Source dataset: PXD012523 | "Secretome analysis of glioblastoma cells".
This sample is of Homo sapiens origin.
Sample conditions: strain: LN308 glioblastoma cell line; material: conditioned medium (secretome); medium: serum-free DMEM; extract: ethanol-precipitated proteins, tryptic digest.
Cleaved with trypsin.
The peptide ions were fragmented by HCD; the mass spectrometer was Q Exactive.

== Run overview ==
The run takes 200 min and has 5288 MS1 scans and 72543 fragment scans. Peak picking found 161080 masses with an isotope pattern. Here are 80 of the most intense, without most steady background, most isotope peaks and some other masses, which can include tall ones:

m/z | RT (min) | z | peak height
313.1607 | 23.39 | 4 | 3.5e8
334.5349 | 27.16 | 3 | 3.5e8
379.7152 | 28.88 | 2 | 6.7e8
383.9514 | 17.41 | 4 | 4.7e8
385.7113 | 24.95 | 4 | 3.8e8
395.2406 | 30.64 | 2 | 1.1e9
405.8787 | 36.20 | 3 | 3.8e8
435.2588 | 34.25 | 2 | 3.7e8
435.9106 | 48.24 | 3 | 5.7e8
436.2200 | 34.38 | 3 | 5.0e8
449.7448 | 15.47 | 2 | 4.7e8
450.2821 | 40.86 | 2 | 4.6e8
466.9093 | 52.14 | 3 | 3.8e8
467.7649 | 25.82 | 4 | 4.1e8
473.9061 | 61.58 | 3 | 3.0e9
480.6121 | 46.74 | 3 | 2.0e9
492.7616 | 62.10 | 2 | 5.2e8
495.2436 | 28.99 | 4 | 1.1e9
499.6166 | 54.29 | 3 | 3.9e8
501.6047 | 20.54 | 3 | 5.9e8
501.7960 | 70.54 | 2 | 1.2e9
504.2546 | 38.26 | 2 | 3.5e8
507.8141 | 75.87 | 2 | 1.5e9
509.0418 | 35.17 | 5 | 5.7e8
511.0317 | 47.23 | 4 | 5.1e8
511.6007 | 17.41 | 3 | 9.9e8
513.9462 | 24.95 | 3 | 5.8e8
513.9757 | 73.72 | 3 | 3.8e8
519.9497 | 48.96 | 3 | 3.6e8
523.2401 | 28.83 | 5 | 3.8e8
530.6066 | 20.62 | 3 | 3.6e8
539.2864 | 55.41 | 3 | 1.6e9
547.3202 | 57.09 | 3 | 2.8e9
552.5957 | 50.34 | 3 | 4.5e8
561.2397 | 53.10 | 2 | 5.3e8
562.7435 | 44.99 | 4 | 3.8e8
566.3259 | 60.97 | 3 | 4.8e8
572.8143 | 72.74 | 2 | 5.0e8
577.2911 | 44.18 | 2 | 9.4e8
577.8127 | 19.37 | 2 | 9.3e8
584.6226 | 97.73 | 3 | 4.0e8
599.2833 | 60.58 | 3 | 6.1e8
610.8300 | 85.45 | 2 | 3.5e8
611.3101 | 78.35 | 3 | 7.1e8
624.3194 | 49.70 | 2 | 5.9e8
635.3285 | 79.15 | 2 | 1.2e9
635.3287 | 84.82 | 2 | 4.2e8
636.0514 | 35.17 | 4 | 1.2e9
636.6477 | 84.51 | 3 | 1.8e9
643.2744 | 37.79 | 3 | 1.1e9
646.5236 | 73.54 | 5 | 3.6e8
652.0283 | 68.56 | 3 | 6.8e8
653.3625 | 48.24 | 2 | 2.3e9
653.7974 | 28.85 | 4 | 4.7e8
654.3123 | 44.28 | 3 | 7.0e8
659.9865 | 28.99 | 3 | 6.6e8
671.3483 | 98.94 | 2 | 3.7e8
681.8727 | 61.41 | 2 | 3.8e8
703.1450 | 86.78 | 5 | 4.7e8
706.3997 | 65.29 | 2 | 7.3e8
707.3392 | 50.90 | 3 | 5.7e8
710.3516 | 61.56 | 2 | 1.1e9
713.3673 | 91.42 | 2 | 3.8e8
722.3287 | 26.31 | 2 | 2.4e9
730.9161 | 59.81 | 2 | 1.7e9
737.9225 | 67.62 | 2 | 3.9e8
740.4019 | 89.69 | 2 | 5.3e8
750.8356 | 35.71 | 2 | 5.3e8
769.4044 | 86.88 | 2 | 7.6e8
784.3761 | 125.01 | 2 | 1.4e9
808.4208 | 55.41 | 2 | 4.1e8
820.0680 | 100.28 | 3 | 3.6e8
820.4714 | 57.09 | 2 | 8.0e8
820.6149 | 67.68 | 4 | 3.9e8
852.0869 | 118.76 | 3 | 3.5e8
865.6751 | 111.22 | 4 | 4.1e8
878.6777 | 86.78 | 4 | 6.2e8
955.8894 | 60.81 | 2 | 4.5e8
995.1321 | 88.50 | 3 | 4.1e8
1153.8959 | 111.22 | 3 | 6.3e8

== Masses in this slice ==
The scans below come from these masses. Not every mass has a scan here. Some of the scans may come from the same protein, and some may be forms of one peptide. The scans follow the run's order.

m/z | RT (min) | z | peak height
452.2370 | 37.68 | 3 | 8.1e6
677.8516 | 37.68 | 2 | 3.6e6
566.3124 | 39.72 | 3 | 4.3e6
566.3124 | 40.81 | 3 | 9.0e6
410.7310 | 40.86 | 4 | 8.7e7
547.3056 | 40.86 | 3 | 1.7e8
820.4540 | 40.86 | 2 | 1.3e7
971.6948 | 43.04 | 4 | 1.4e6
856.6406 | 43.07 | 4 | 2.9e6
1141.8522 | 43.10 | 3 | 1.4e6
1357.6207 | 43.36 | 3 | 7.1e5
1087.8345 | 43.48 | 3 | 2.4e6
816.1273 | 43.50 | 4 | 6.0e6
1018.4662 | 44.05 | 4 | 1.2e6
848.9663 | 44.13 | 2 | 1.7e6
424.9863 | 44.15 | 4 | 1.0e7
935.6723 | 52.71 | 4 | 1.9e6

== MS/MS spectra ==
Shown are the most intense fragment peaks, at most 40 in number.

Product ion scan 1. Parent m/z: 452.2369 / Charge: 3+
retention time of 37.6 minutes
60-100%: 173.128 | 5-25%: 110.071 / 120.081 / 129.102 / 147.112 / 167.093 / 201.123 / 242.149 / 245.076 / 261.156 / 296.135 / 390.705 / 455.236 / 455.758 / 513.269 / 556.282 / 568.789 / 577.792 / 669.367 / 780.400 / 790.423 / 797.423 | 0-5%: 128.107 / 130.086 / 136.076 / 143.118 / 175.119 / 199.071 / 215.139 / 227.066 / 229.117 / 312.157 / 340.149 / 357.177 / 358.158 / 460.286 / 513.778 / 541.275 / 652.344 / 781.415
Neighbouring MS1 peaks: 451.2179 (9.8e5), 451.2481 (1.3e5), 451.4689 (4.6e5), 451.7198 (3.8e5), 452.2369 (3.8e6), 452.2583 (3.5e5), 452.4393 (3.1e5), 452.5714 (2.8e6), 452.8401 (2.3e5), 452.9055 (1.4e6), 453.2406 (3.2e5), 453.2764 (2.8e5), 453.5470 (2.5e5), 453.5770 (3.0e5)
Best hit: SLEDLQLTH(+57.02)NK [90%]
From: Lumican (LUM, P51884)
Peak annotations:
a2: 173.128
b2: 201.123
y5: 669.367
y1-H2O: 129.102
internal-ED: 245.076
y4: 556.282
y7++: 455.758
y9++: 577.792
y3: 455.236
y6-NH3: 780.400
y9-H2O++: 568.789
y2: 261.156
internal-TH(+57.02): 296.135
y6: 797.423
internal-LQ: 242.149
imm H: 110.071
y1: 147.112
y6-NH3++: 390.705
y8++: 513.269
y1-NH3: 130.086
internal-LED-H2O: 340.149
internal-ED-H2O: 227.066
internal-LT: 215.139
internal-DLQ: 357.177
internal-DL: 229.117
internal-LED: 358.158
b7-H2O: 781.415
b3-H2O: 312.157
y5-NH3: 652.344

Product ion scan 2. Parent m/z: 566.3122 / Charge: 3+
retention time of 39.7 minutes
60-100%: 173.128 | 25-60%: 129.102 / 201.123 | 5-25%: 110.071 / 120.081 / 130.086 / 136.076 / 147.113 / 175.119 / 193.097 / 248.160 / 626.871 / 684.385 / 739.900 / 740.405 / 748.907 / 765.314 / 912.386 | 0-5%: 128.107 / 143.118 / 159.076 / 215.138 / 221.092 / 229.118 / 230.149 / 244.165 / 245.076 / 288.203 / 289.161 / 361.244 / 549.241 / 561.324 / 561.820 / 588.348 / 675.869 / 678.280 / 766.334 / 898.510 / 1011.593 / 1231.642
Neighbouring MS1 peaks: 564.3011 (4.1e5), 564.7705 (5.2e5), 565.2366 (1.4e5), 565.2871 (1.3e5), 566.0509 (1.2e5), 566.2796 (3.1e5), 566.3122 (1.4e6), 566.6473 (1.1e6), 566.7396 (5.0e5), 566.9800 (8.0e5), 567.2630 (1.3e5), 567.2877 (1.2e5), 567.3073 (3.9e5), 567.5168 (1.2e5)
Relative to scan 1, this peptide measures about 342.23 Da heavier. The peaks in common include that scan's b2 and y1. Moved by the same mass, divided by the ion's charge: scan 1's y4 to 898.510 (y7 here), y5 to 1011.593 (y8 here), y7++ to 626.871 (y10++ here), y8++ to 684.385 (y11++ here), y9++ to 748.907 (y12++ here).
Best hit: SLEDLQLTH(+57.02)NKITK [55%] or SLEDLQLTHNK(+57.02)ITK [15%] or another sequence or form [30%]
The doubt is over which residue is modified.
From: Lumican (LUM, P51884), if the peptide is right
Peak annotations for the leading candidate:
a2: 173.128
y1-H2O: 129.102
b2: 201.123
y12++: 748.907
y2: 248.160
y11++: 684.385
y12-H2O++ 13C: 740.405
y1: 147.113
y10++: 626.871
y12-H2O++: 739.900
y1-NH3: 130.086
imm H: 110.071
internal-ED: 245.076
y2-H2O: 230.149
y9-NH3++: 561.820
y7: 898.510
y8: 1011.593
internal-DL: 229.118
y11-NH3++: 675.869
internal-LT: 215.138
y9-H2O++: 561.324
y3: 361.244

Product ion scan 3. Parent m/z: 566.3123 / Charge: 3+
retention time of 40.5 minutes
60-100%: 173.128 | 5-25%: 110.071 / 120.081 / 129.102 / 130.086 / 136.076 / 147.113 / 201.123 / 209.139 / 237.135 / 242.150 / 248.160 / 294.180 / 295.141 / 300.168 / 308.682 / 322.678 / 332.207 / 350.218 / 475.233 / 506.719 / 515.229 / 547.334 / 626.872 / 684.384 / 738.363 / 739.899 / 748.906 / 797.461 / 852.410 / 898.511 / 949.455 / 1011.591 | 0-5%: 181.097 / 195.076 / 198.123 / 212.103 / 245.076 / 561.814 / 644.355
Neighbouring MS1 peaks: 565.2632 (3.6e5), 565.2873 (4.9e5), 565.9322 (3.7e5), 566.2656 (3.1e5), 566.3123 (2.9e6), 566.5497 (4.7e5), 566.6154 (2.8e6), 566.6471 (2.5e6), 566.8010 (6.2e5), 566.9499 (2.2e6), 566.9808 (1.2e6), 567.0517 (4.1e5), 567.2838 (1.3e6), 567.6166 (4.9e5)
Compared with scan 1, this peptide measures about 342.23 Da heavier. The peaks in common include that scan's b2 and y1. Shifted by that mass, divided by the ion's charge: that scan's y3 to 797.461 (y6 here), y4 to 898.511 (y7 here), y5 to 1011.591 (y8 here), y7++ to 626.872 (y10++ here), y8++ to 684.384 (y11++ here).
Best hit: SLEDLQLTH(+57.02)NKITK [60%] or SLEDLQLTHNK(+57.02)ITK [15%] or another sequence or form [25%]
The doubt is over which residue is modified.
From: Lumican (LUM, P51884), if the peptide is right
Peak annotations for the leading candidate:
a2: 173.128
y1-H2O: 129.102
y12++: 748.906
b2: 201.123
y1: 147.113
y1-NH3: 130.086
imm H: 110.071
y2: 248.160
y7: 898.511
y12-H2O++: 739.899
y10++: 626.872
y6: 797.461
y11++: 684.384
y8: 1011.591
internal-LQ: 242.150
y9-NH3++: 561.814
internal-ED: 245.076

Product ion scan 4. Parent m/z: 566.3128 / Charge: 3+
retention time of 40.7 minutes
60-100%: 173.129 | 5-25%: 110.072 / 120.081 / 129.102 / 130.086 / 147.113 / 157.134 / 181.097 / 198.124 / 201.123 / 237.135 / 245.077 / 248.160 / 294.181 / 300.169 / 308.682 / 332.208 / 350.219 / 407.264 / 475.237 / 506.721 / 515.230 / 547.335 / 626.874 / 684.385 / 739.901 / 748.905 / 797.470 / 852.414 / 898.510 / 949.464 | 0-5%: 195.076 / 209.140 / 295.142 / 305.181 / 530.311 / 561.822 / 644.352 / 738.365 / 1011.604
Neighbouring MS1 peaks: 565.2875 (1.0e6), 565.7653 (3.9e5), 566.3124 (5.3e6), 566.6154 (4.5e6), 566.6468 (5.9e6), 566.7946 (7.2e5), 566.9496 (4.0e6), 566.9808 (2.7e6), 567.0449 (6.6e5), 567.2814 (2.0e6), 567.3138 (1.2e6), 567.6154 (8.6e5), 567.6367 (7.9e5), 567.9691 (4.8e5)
Against scan 1, the neutral mass is about 342.23 Da heavier. Shared peaks include that scan's b2 and y1. Moved by the same mass, divided by the ion's charge: scan 1's y3 to 797.470 (y6 here), y4 to 898.510 (y7 here), y7++ to 626.874 (y10++ here), y8++ to 684.385 (y11++ here), y9++ to 748.905 (y12++ here).
Best hit: SLEDLQLTH(+57.02)NKITK [55%] or SLEDLQLTHNK(+57.02)ITK [15%] or another sequence or form [30%]
The doubt is over which residue is modified.
From: Lumican (LUM, P51884), if the peptide is right
Peak annotations for the leading candidate:
a2: 173.129
y1-H2O: 129.102
b2: 201.123
y12++: 748.905
y1: 147.113
y1-NH3: 130.086
y2: 248.160
imm H: 110.072
y10++: 626.874
y11++: 684.385
y12-H2O++: 739.901
y7: 898.510
y6: 797.470
internal-ED: 245.077
y9-NH3++: 561.822

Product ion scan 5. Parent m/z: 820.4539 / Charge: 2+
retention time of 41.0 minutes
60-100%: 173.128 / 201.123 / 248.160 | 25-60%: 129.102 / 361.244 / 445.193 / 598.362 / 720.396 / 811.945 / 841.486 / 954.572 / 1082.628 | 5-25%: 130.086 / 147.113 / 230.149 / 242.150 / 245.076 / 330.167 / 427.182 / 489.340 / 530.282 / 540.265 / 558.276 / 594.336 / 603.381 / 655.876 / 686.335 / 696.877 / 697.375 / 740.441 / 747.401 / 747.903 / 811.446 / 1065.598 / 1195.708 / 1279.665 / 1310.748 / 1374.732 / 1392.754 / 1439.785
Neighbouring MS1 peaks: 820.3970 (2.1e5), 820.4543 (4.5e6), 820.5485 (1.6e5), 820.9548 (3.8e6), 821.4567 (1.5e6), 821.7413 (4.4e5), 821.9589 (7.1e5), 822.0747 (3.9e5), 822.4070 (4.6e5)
Against scan 1, the neutral mass is about 285.20 Da heavier. The peaks in common include scan 1's b2 and y1. Moved by the same mass, divided by the ion's charge: scan 1's y3 to 740.441 (y6 here), y4 to 841.486 (y7 here), y5 to 954.572 (y8 here), y6 to 1082.628 (y9 here), y7++ to 598.362 (y10++ here).
Best hit: SLEDLQLTHNKITK [99%]
From: Lumican (LUM, P51884)
Peak annotations:
a2: 173.128
b2: 201.123
y2: 248.160
y7: 841.486
b4: 445.193
y8: 954.572
y1-H2O: 129.102
y3: 361.244
y9: 1082.628
y10++: 598.362
y12++: 720.396
prec-NH3++: 811.945
y1: 147.113
y11++: 655.876
y6: 740.441
prec-H2O++: 811.446
b5: 558.276
b11: 1279.665
y5: 603.381
y2-H2O: 230.149
y9-NH3: 1065.598
b3: 330.167
b6: 686.335
a5: 530.282
y11: 1310.748
b12-H2O: 1374.732
b5-H2O: 540.265
y12: 1439.785
y1-NH3: 130.086
b12: 1392.754
b12++ 13C: 697.375
internal-ED: 245.076
b13++ 13C: 747.903
b4-H2O: 427.182
y10: 1195.708
y4: 489.340
b12++: 696.877
internal-LQ: 242.150
b13++: 747.401

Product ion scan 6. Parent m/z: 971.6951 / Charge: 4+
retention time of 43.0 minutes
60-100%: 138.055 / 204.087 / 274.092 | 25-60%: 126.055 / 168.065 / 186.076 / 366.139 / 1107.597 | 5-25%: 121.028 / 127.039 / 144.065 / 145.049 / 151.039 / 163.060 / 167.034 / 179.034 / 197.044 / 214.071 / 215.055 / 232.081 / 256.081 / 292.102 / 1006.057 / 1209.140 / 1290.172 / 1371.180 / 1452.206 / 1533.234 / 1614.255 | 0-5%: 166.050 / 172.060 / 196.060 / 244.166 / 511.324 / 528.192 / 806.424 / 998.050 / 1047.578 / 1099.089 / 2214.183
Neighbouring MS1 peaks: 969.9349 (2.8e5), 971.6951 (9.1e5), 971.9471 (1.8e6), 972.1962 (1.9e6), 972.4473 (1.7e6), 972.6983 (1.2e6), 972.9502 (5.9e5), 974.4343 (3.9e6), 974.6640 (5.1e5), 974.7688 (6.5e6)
Best hit: unknown

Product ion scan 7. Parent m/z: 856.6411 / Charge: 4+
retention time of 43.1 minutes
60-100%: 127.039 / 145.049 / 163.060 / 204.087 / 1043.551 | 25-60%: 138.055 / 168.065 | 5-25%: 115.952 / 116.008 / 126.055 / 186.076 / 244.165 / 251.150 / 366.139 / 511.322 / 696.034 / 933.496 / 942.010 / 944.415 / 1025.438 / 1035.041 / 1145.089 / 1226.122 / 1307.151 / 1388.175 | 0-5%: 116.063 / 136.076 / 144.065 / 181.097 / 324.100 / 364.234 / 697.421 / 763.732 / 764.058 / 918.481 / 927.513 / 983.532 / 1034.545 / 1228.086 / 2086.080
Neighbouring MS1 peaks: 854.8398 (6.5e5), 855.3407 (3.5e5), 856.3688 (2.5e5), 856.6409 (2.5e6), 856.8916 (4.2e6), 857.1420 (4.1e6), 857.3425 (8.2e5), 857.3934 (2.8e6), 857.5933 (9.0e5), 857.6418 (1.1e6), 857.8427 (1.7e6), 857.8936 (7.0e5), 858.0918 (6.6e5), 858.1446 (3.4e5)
Best hit: LHINHNN(+1540.53)LTESVGPLPK [90%]
From: Lumican (LUM, P51884)
Peak annotations:
Y1++: 1043.551
ox HexNAc: 204.087
ox HexNAc fragment: 138.055
ox HexNAc-2H2O: 168.065
Y3++: 1226.122
Y0++: 942.010
Y2++: 1145.089
ox HexHexNAc: 366.139
ox HexNAc-H2O: 186.076
Y4++: 1307.151
Y1+++: 696.034
y2: 244.165
y5: 511.322
Y5++: 1388.175
b2: 251.150
ox HexNAc fragment: 144.065
y9: 927.513
y7: 697.421
b3: 364.234
Y1: 2086.080
Y2+++: 763.732

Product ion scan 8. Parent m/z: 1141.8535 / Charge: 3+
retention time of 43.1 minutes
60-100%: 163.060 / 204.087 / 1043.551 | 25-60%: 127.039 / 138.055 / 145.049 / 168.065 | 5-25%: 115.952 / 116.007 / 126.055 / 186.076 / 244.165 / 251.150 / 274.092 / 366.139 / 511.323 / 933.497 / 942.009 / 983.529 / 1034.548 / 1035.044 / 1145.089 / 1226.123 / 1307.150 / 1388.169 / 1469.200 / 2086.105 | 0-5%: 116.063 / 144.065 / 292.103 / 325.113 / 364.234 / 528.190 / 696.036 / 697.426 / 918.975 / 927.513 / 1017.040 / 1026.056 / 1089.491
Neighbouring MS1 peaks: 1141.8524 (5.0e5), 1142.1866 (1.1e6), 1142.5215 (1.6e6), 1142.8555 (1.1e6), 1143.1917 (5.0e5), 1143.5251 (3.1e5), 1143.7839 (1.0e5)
Best hit: LHINHNNLTESVGPLPK with an N-glycan of about 1541 Da, composition not settled [90%]
From: Lumican (LUM, P51884)
Peak annotations:
Y1++: 1043.551
ox HexNAc: 204.087
ox HexNAc fragment: 138.055
ox HexNAc-2H2O: 168.065
Y2++: 1145.089
ox HexHexNAc: 366.139
Y3++: 1226.123
ox HexNAc-H2O: 186.076
Y0++: 942.009
Y5++: 1388.169
Y4++: 1307.150
Y1: 2086.105
y2: 244.165
y5: 511.323
b2: 251.150
ox HexNAc fragment: 144.065
b3: 364.234
y7: 697.426
ox Hex2HexNAc: 528.190
y9: 927.513
Y1+++: 696.036

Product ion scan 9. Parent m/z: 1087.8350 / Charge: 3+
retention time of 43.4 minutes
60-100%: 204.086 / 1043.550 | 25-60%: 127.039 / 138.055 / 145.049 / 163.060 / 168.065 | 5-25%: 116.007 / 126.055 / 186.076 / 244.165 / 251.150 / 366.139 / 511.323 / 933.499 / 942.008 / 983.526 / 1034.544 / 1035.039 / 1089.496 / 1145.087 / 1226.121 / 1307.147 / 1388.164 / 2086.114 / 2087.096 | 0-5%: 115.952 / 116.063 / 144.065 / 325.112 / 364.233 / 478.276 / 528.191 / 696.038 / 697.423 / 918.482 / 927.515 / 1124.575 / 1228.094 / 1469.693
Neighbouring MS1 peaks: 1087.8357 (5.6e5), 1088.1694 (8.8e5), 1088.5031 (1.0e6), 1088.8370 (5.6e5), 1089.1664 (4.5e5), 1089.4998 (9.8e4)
Best hit: LHINHNN(+1378.48)LTESVGPLPK [90%]
From: Lumican (LUM, P51884)
Peak annotations:
Y1++: 1043.550
ox HexNAc: 204.086
ox HexNAc fragment: 138.055
ox HexNAc-2H2O: 168.065
Y2++: 1145.087
Y0++: 942.008
Y3++: 1226.121
ox HexNAc-H2O: 186.076
ox HexHexNAc: 366.139
Y4++: 1307.147
y5: 511.323
y2: 244.165
Y5++: 1388.164
b2: 251.150
y7: 697.423
b3: 364.233
y9: 927.515
ox Hex2HexNAc: 528.191
ox HexNAc fragment: 144.065
Y1+++: 696.038
b4: 478.276

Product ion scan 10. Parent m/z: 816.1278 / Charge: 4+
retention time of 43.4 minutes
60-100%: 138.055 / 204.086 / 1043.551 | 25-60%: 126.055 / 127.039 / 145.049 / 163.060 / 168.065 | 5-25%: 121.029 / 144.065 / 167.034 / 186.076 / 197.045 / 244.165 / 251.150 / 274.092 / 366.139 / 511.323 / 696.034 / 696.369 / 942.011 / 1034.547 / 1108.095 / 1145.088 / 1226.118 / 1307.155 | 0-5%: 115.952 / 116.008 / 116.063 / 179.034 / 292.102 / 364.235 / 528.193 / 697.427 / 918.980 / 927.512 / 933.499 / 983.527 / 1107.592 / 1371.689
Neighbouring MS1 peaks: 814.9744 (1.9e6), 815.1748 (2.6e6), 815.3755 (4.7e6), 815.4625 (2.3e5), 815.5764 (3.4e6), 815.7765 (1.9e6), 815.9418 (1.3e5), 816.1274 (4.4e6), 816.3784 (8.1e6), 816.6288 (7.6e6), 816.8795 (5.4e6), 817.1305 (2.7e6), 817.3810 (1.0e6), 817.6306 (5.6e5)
Best hit: LHINHNNLTESVGPLPK, glycosylated (about 1378 Da of glycan, composition uncertain) [90%]
From: Lumican (LUM, P51884)
Peak annotations:
ox HexNAc fragment: 138.055
ox HexNAc: 204.086
Y1++: 1043.551
ox HexNAc-2H2O: 168.065
ox HexNAc-H2O: 186.076
ox HexHexNAc: 366.139
Y2++: 1145.088
Y0++: 942.011
Y3++: 1226.118
Y1+++ 13C: 696.369
y2: 244.165
y5: 511.323
Y1+++: 696.034
ox HexNAc fragment: 144.065
b2: 251.150
y9: 927.512
y7: 697.427
b3: 364.235
ox Hex2HexNAc: 528.193

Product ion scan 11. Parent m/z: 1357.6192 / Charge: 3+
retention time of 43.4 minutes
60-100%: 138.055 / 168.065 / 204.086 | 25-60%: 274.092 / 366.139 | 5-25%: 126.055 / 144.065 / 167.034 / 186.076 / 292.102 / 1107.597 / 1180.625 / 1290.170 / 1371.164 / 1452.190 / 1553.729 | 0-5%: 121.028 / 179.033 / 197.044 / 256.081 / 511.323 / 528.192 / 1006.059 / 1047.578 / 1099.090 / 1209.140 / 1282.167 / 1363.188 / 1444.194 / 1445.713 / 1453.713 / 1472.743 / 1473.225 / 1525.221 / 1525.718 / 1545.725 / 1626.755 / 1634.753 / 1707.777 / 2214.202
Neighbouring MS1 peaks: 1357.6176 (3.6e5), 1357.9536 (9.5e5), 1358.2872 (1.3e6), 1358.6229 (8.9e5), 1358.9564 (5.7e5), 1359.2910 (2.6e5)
Best hit: no reliable match

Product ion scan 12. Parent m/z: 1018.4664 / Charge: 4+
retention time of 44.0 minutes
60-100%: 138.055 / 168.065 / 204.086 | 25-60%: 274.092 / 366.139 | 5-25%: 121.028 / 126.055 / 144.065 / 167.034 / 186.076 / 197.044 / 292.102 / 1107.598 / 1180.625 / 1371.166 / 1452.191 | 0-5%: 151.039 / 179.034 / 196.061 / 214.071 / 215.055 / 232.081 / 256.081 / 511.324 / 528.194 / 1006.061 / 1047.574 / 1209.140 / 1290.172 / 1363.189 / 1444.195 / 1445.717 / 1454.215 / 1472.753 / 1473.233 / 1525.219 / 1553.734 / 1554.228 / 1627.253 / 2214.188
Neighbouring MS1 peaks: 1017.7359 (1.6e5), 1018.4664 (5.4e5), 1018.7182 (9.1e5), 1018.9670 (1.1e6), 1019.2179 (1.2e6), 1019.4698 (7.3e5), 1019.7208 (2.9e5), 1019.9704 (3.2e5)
Best hit: no reliable match

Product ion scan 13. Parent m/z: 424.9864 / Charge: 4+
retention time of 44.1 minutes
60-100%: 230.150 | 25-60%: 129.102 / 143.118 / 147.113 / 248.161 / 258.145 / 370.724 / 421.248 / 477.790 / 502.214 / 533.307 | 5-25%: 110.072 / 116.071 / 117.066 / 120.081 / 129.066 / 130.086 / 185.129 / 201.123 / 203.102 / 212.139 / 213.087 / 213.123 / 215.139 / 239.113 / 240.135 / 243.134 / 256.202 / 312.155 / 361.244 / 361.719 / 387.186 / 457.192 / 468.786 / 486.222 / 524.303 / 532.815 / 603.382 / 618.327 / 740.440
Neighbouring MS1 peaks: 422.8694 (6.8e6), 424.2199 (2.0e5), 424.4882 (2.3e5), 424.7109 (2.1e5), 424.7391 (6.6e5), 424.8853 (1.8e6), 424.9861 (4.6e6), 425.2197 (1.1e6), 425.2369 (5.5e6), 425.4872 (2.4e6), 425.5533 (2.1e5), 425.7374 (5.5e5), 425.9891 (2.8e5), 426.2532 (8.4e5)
Against scan 5, the neutral mass is about 57.02 Da heavier. Recurring here: scan 5's y1, y2, y3, y5 and y6. Shifted by that mass: scan 5's b2 to 258.145, b3 to 387.186, b4 to 502.214.
Best hit: (+57.02)-SLEDLQLTHNKITK [75%] or another sequence or form [25%]
From: Lumican (LUM, P51884), if the peptide is right
Peak annotations:
a2: 230.150
b4: 502.214
y9-NH3++: 533.307
b2: 258.145
y1-H2O: 129.102
y7++: 421.248
y8++: 477.790
y1: 147.113
y2: 248.161
y6++: 370.724
a1: 117.066
y1-NH3: 130.086
imm H: 110.072
y5: 603.382
internal-LT: 215.139
y2-NH3++: 116.071
y6: 740.440
internal-TH: 239.113
b3: 387.186
y3: 361.244
b2-H2O: 240.135
y6-H2O++: 361.719
y8-H2O++: 468.786
y9-H2O++: 532.815
internal-EDLQ: 486.222
internal-LE: 243.134

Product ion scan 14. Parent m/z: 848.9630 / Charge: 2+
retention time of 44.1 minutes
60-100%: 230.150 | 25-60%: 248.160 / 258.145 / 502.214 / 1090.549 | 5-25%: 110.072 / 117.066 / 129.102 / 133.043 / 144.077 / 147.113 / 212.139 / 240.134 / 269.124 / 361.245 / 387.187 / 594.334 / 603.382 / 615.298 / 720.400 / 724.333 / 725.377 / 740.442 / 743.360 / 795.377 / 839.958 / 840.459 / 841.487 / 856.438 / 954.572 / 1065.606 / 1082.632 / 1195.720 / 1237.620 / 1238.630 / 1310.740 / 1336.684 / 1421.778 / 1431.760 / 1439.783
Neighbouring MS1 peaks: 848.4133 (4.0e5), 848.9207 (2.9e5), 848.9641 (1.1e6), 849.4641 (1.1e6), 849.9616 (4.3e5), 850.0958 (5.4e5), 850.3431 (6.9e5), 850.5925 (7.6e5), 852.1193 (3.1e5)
Against scan 5, this peptide measures about 57.02 Da heavier. The peaks in common include that scan's y6, y7, y8, y9, y10, y11, y12 and y12++. Moved by the same mass: that scan's b2 to 258.145, b3 to 387.187, b4 to 502.214, b5 to 615.298, b6 to 743.360.
Best hit: (+57.02)-SLEDLQLTHNKITK [60%] or another sequence or form [40%]
From: Lumican (LUM, P51884), if the peptide is right
Peak annotations:
a2: 230.150
b4: 502.214
b2: 258.145
y2: 248.160
y7: 841.487
y8: 954.572
y12: 1439.783
y1-H2O: 129.102
y6: 740.442
b3: 387.187
a1: 117.066
y3: 361.245
b5: 615.298
prec-NH3++: 840.459
y9: 1082.632
y10: 1195.720
y11: 1310.740
y5: 603.382
y1: 147.113
y9-NH3: 1065.606
prec-H2O++: 839.958
y12++: 720.400
b2-H2O: 240.134
b6: 743.360
b12-H2O: 1431.760
y12-H2O: 1421.778
imm H: 110.072
b11: 1336.684
b7: 856.438

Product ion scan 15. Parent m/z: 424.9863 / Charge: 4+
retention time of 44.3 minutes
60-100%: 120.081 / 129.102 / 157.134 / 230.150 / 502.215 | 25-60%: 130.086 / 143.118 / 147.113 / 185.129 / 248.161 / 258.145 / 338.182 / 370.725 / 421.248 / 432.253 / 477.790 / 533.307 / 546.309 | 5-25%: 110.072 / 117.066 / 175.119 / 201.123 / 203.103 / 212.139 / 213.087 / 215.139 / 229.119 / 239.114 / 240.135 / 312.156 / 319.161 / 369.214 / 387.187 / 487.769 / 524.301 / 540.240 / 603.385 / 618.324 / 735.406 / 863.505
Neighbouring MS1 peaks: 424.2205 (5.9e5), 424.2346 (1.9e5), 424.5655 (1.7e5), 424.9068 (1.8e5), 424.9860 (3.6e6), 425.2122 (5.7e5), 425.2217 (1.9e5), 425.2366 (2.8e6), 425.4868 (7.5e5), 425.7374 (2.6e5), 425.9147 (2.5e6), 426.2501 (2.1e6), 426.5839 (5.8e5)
Compared with scan 5, this peptide measures about 57.02 Da heavier. Shared peaks include scan 5's y1, y2 and y5. Shifted by that mass: scan 5's b2 to 258.145, b3 to 387.187, b4 to 502.215.
Best hit: (+57.02)-SLEDLQLTHNKITK [75%] or another sequence or form [25%]
From: Lumican (LUM, P51884), if the peptide is right
Peak annotations:
a2: 230.150
y1-H2O: 129.102
b4: 502.215
b2: 258.145
y1: 147.113
y9-NH3++: 533.307
y7++: 421.248
y1-NH3: 130.086
y2: 248.161
y6++: 370.725
y8++: 477.790
imm H: 110.072
internal-DL-CO: 201.123
a1: 117.066
y5: 603.385
b2-H2O: 240.135
internal-LT: 215.139
b3: 387.187
internal-TH: 239.114
internal-DL: 229.119

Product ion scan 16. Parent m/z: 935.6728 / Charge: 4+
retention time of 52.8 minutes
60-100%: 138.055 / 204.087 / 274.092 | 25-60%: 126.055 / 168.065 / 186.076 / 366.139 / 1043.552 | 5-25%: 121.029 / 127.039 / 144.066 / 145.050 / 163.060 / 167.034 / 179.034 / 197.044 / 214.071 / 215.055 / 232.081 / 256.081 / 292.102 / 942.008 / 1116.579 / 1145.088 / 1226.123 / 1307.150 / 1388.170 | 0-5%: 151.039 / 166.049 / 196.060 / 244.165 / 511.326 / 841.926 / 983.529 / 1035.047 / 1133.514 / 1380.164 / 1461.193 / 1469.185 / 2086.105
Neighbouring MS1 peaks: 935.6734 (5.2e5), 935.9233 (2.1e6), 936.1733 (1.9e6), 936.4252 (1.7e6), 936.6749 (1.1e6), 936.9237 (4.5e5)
Best hit: no reliable match

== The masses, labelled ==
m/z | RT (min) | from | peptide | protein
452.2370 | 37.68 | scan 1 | SLEDLQLTH(+57.02)NK | LUM
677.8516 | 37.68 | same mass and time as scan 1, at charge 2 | SLEDLQLTH(+57.02)NK | LUM
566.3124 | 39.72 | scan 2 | SLEDLQLTH(+57.02)NKITK (uncertain) | LUM, if the peptide is right
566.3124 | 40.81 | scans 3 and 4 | SLEDLQLTH(+57.02)NKITK (uncertain) | LUM, if the peptide is right
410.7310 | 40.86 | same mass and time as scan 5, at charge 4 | SLEDLQLTHNKITK | LUM
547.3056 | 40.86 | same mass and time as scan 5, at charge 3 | SLEDLQLTHNKITK | LUM
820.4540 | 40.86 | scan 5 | SLEDLQLTHNKITK | LUM
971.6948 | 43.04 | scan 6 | unknown | -
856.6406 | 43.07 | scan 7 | LHINHNN(+1540.53)LTESVGPLPK | LUM
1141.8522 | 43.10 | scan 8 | LHINHNNLTESVGPLPK, glycosylated (about 1541 Da of glycan, composition uncertain) | LUM
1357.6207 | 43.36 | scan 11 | unknown | -
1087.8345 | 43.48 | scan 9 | LHINHNN(+1378.48)LTESVGPLPK | LUM
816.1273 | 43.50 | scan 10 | LHINHNNLTESVGPLPK with an N-glycan of about 1378 Da, composition not settled | LUM
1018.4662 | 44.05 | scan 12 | unknown | -
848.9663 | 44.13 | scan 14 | (+57.02)-SLEDLQLTHNKITK (uncertain) | LUM, if the peptide is right
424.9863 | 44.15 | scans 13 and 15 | (+57.02)-SLEDLQLTHNKITK (uncertain) | LUM, if the peptide is right
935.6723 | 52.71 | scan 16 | unknown | -

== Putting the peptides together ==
- Scans 1, 5, 7, 8, 9 and 10: 3 peptides of Lumican (LUM, P51884). These scans cover residues 121-151 of its 338 residues. Scans 2, 3, 4, 13, 14 and 15 may belong here too.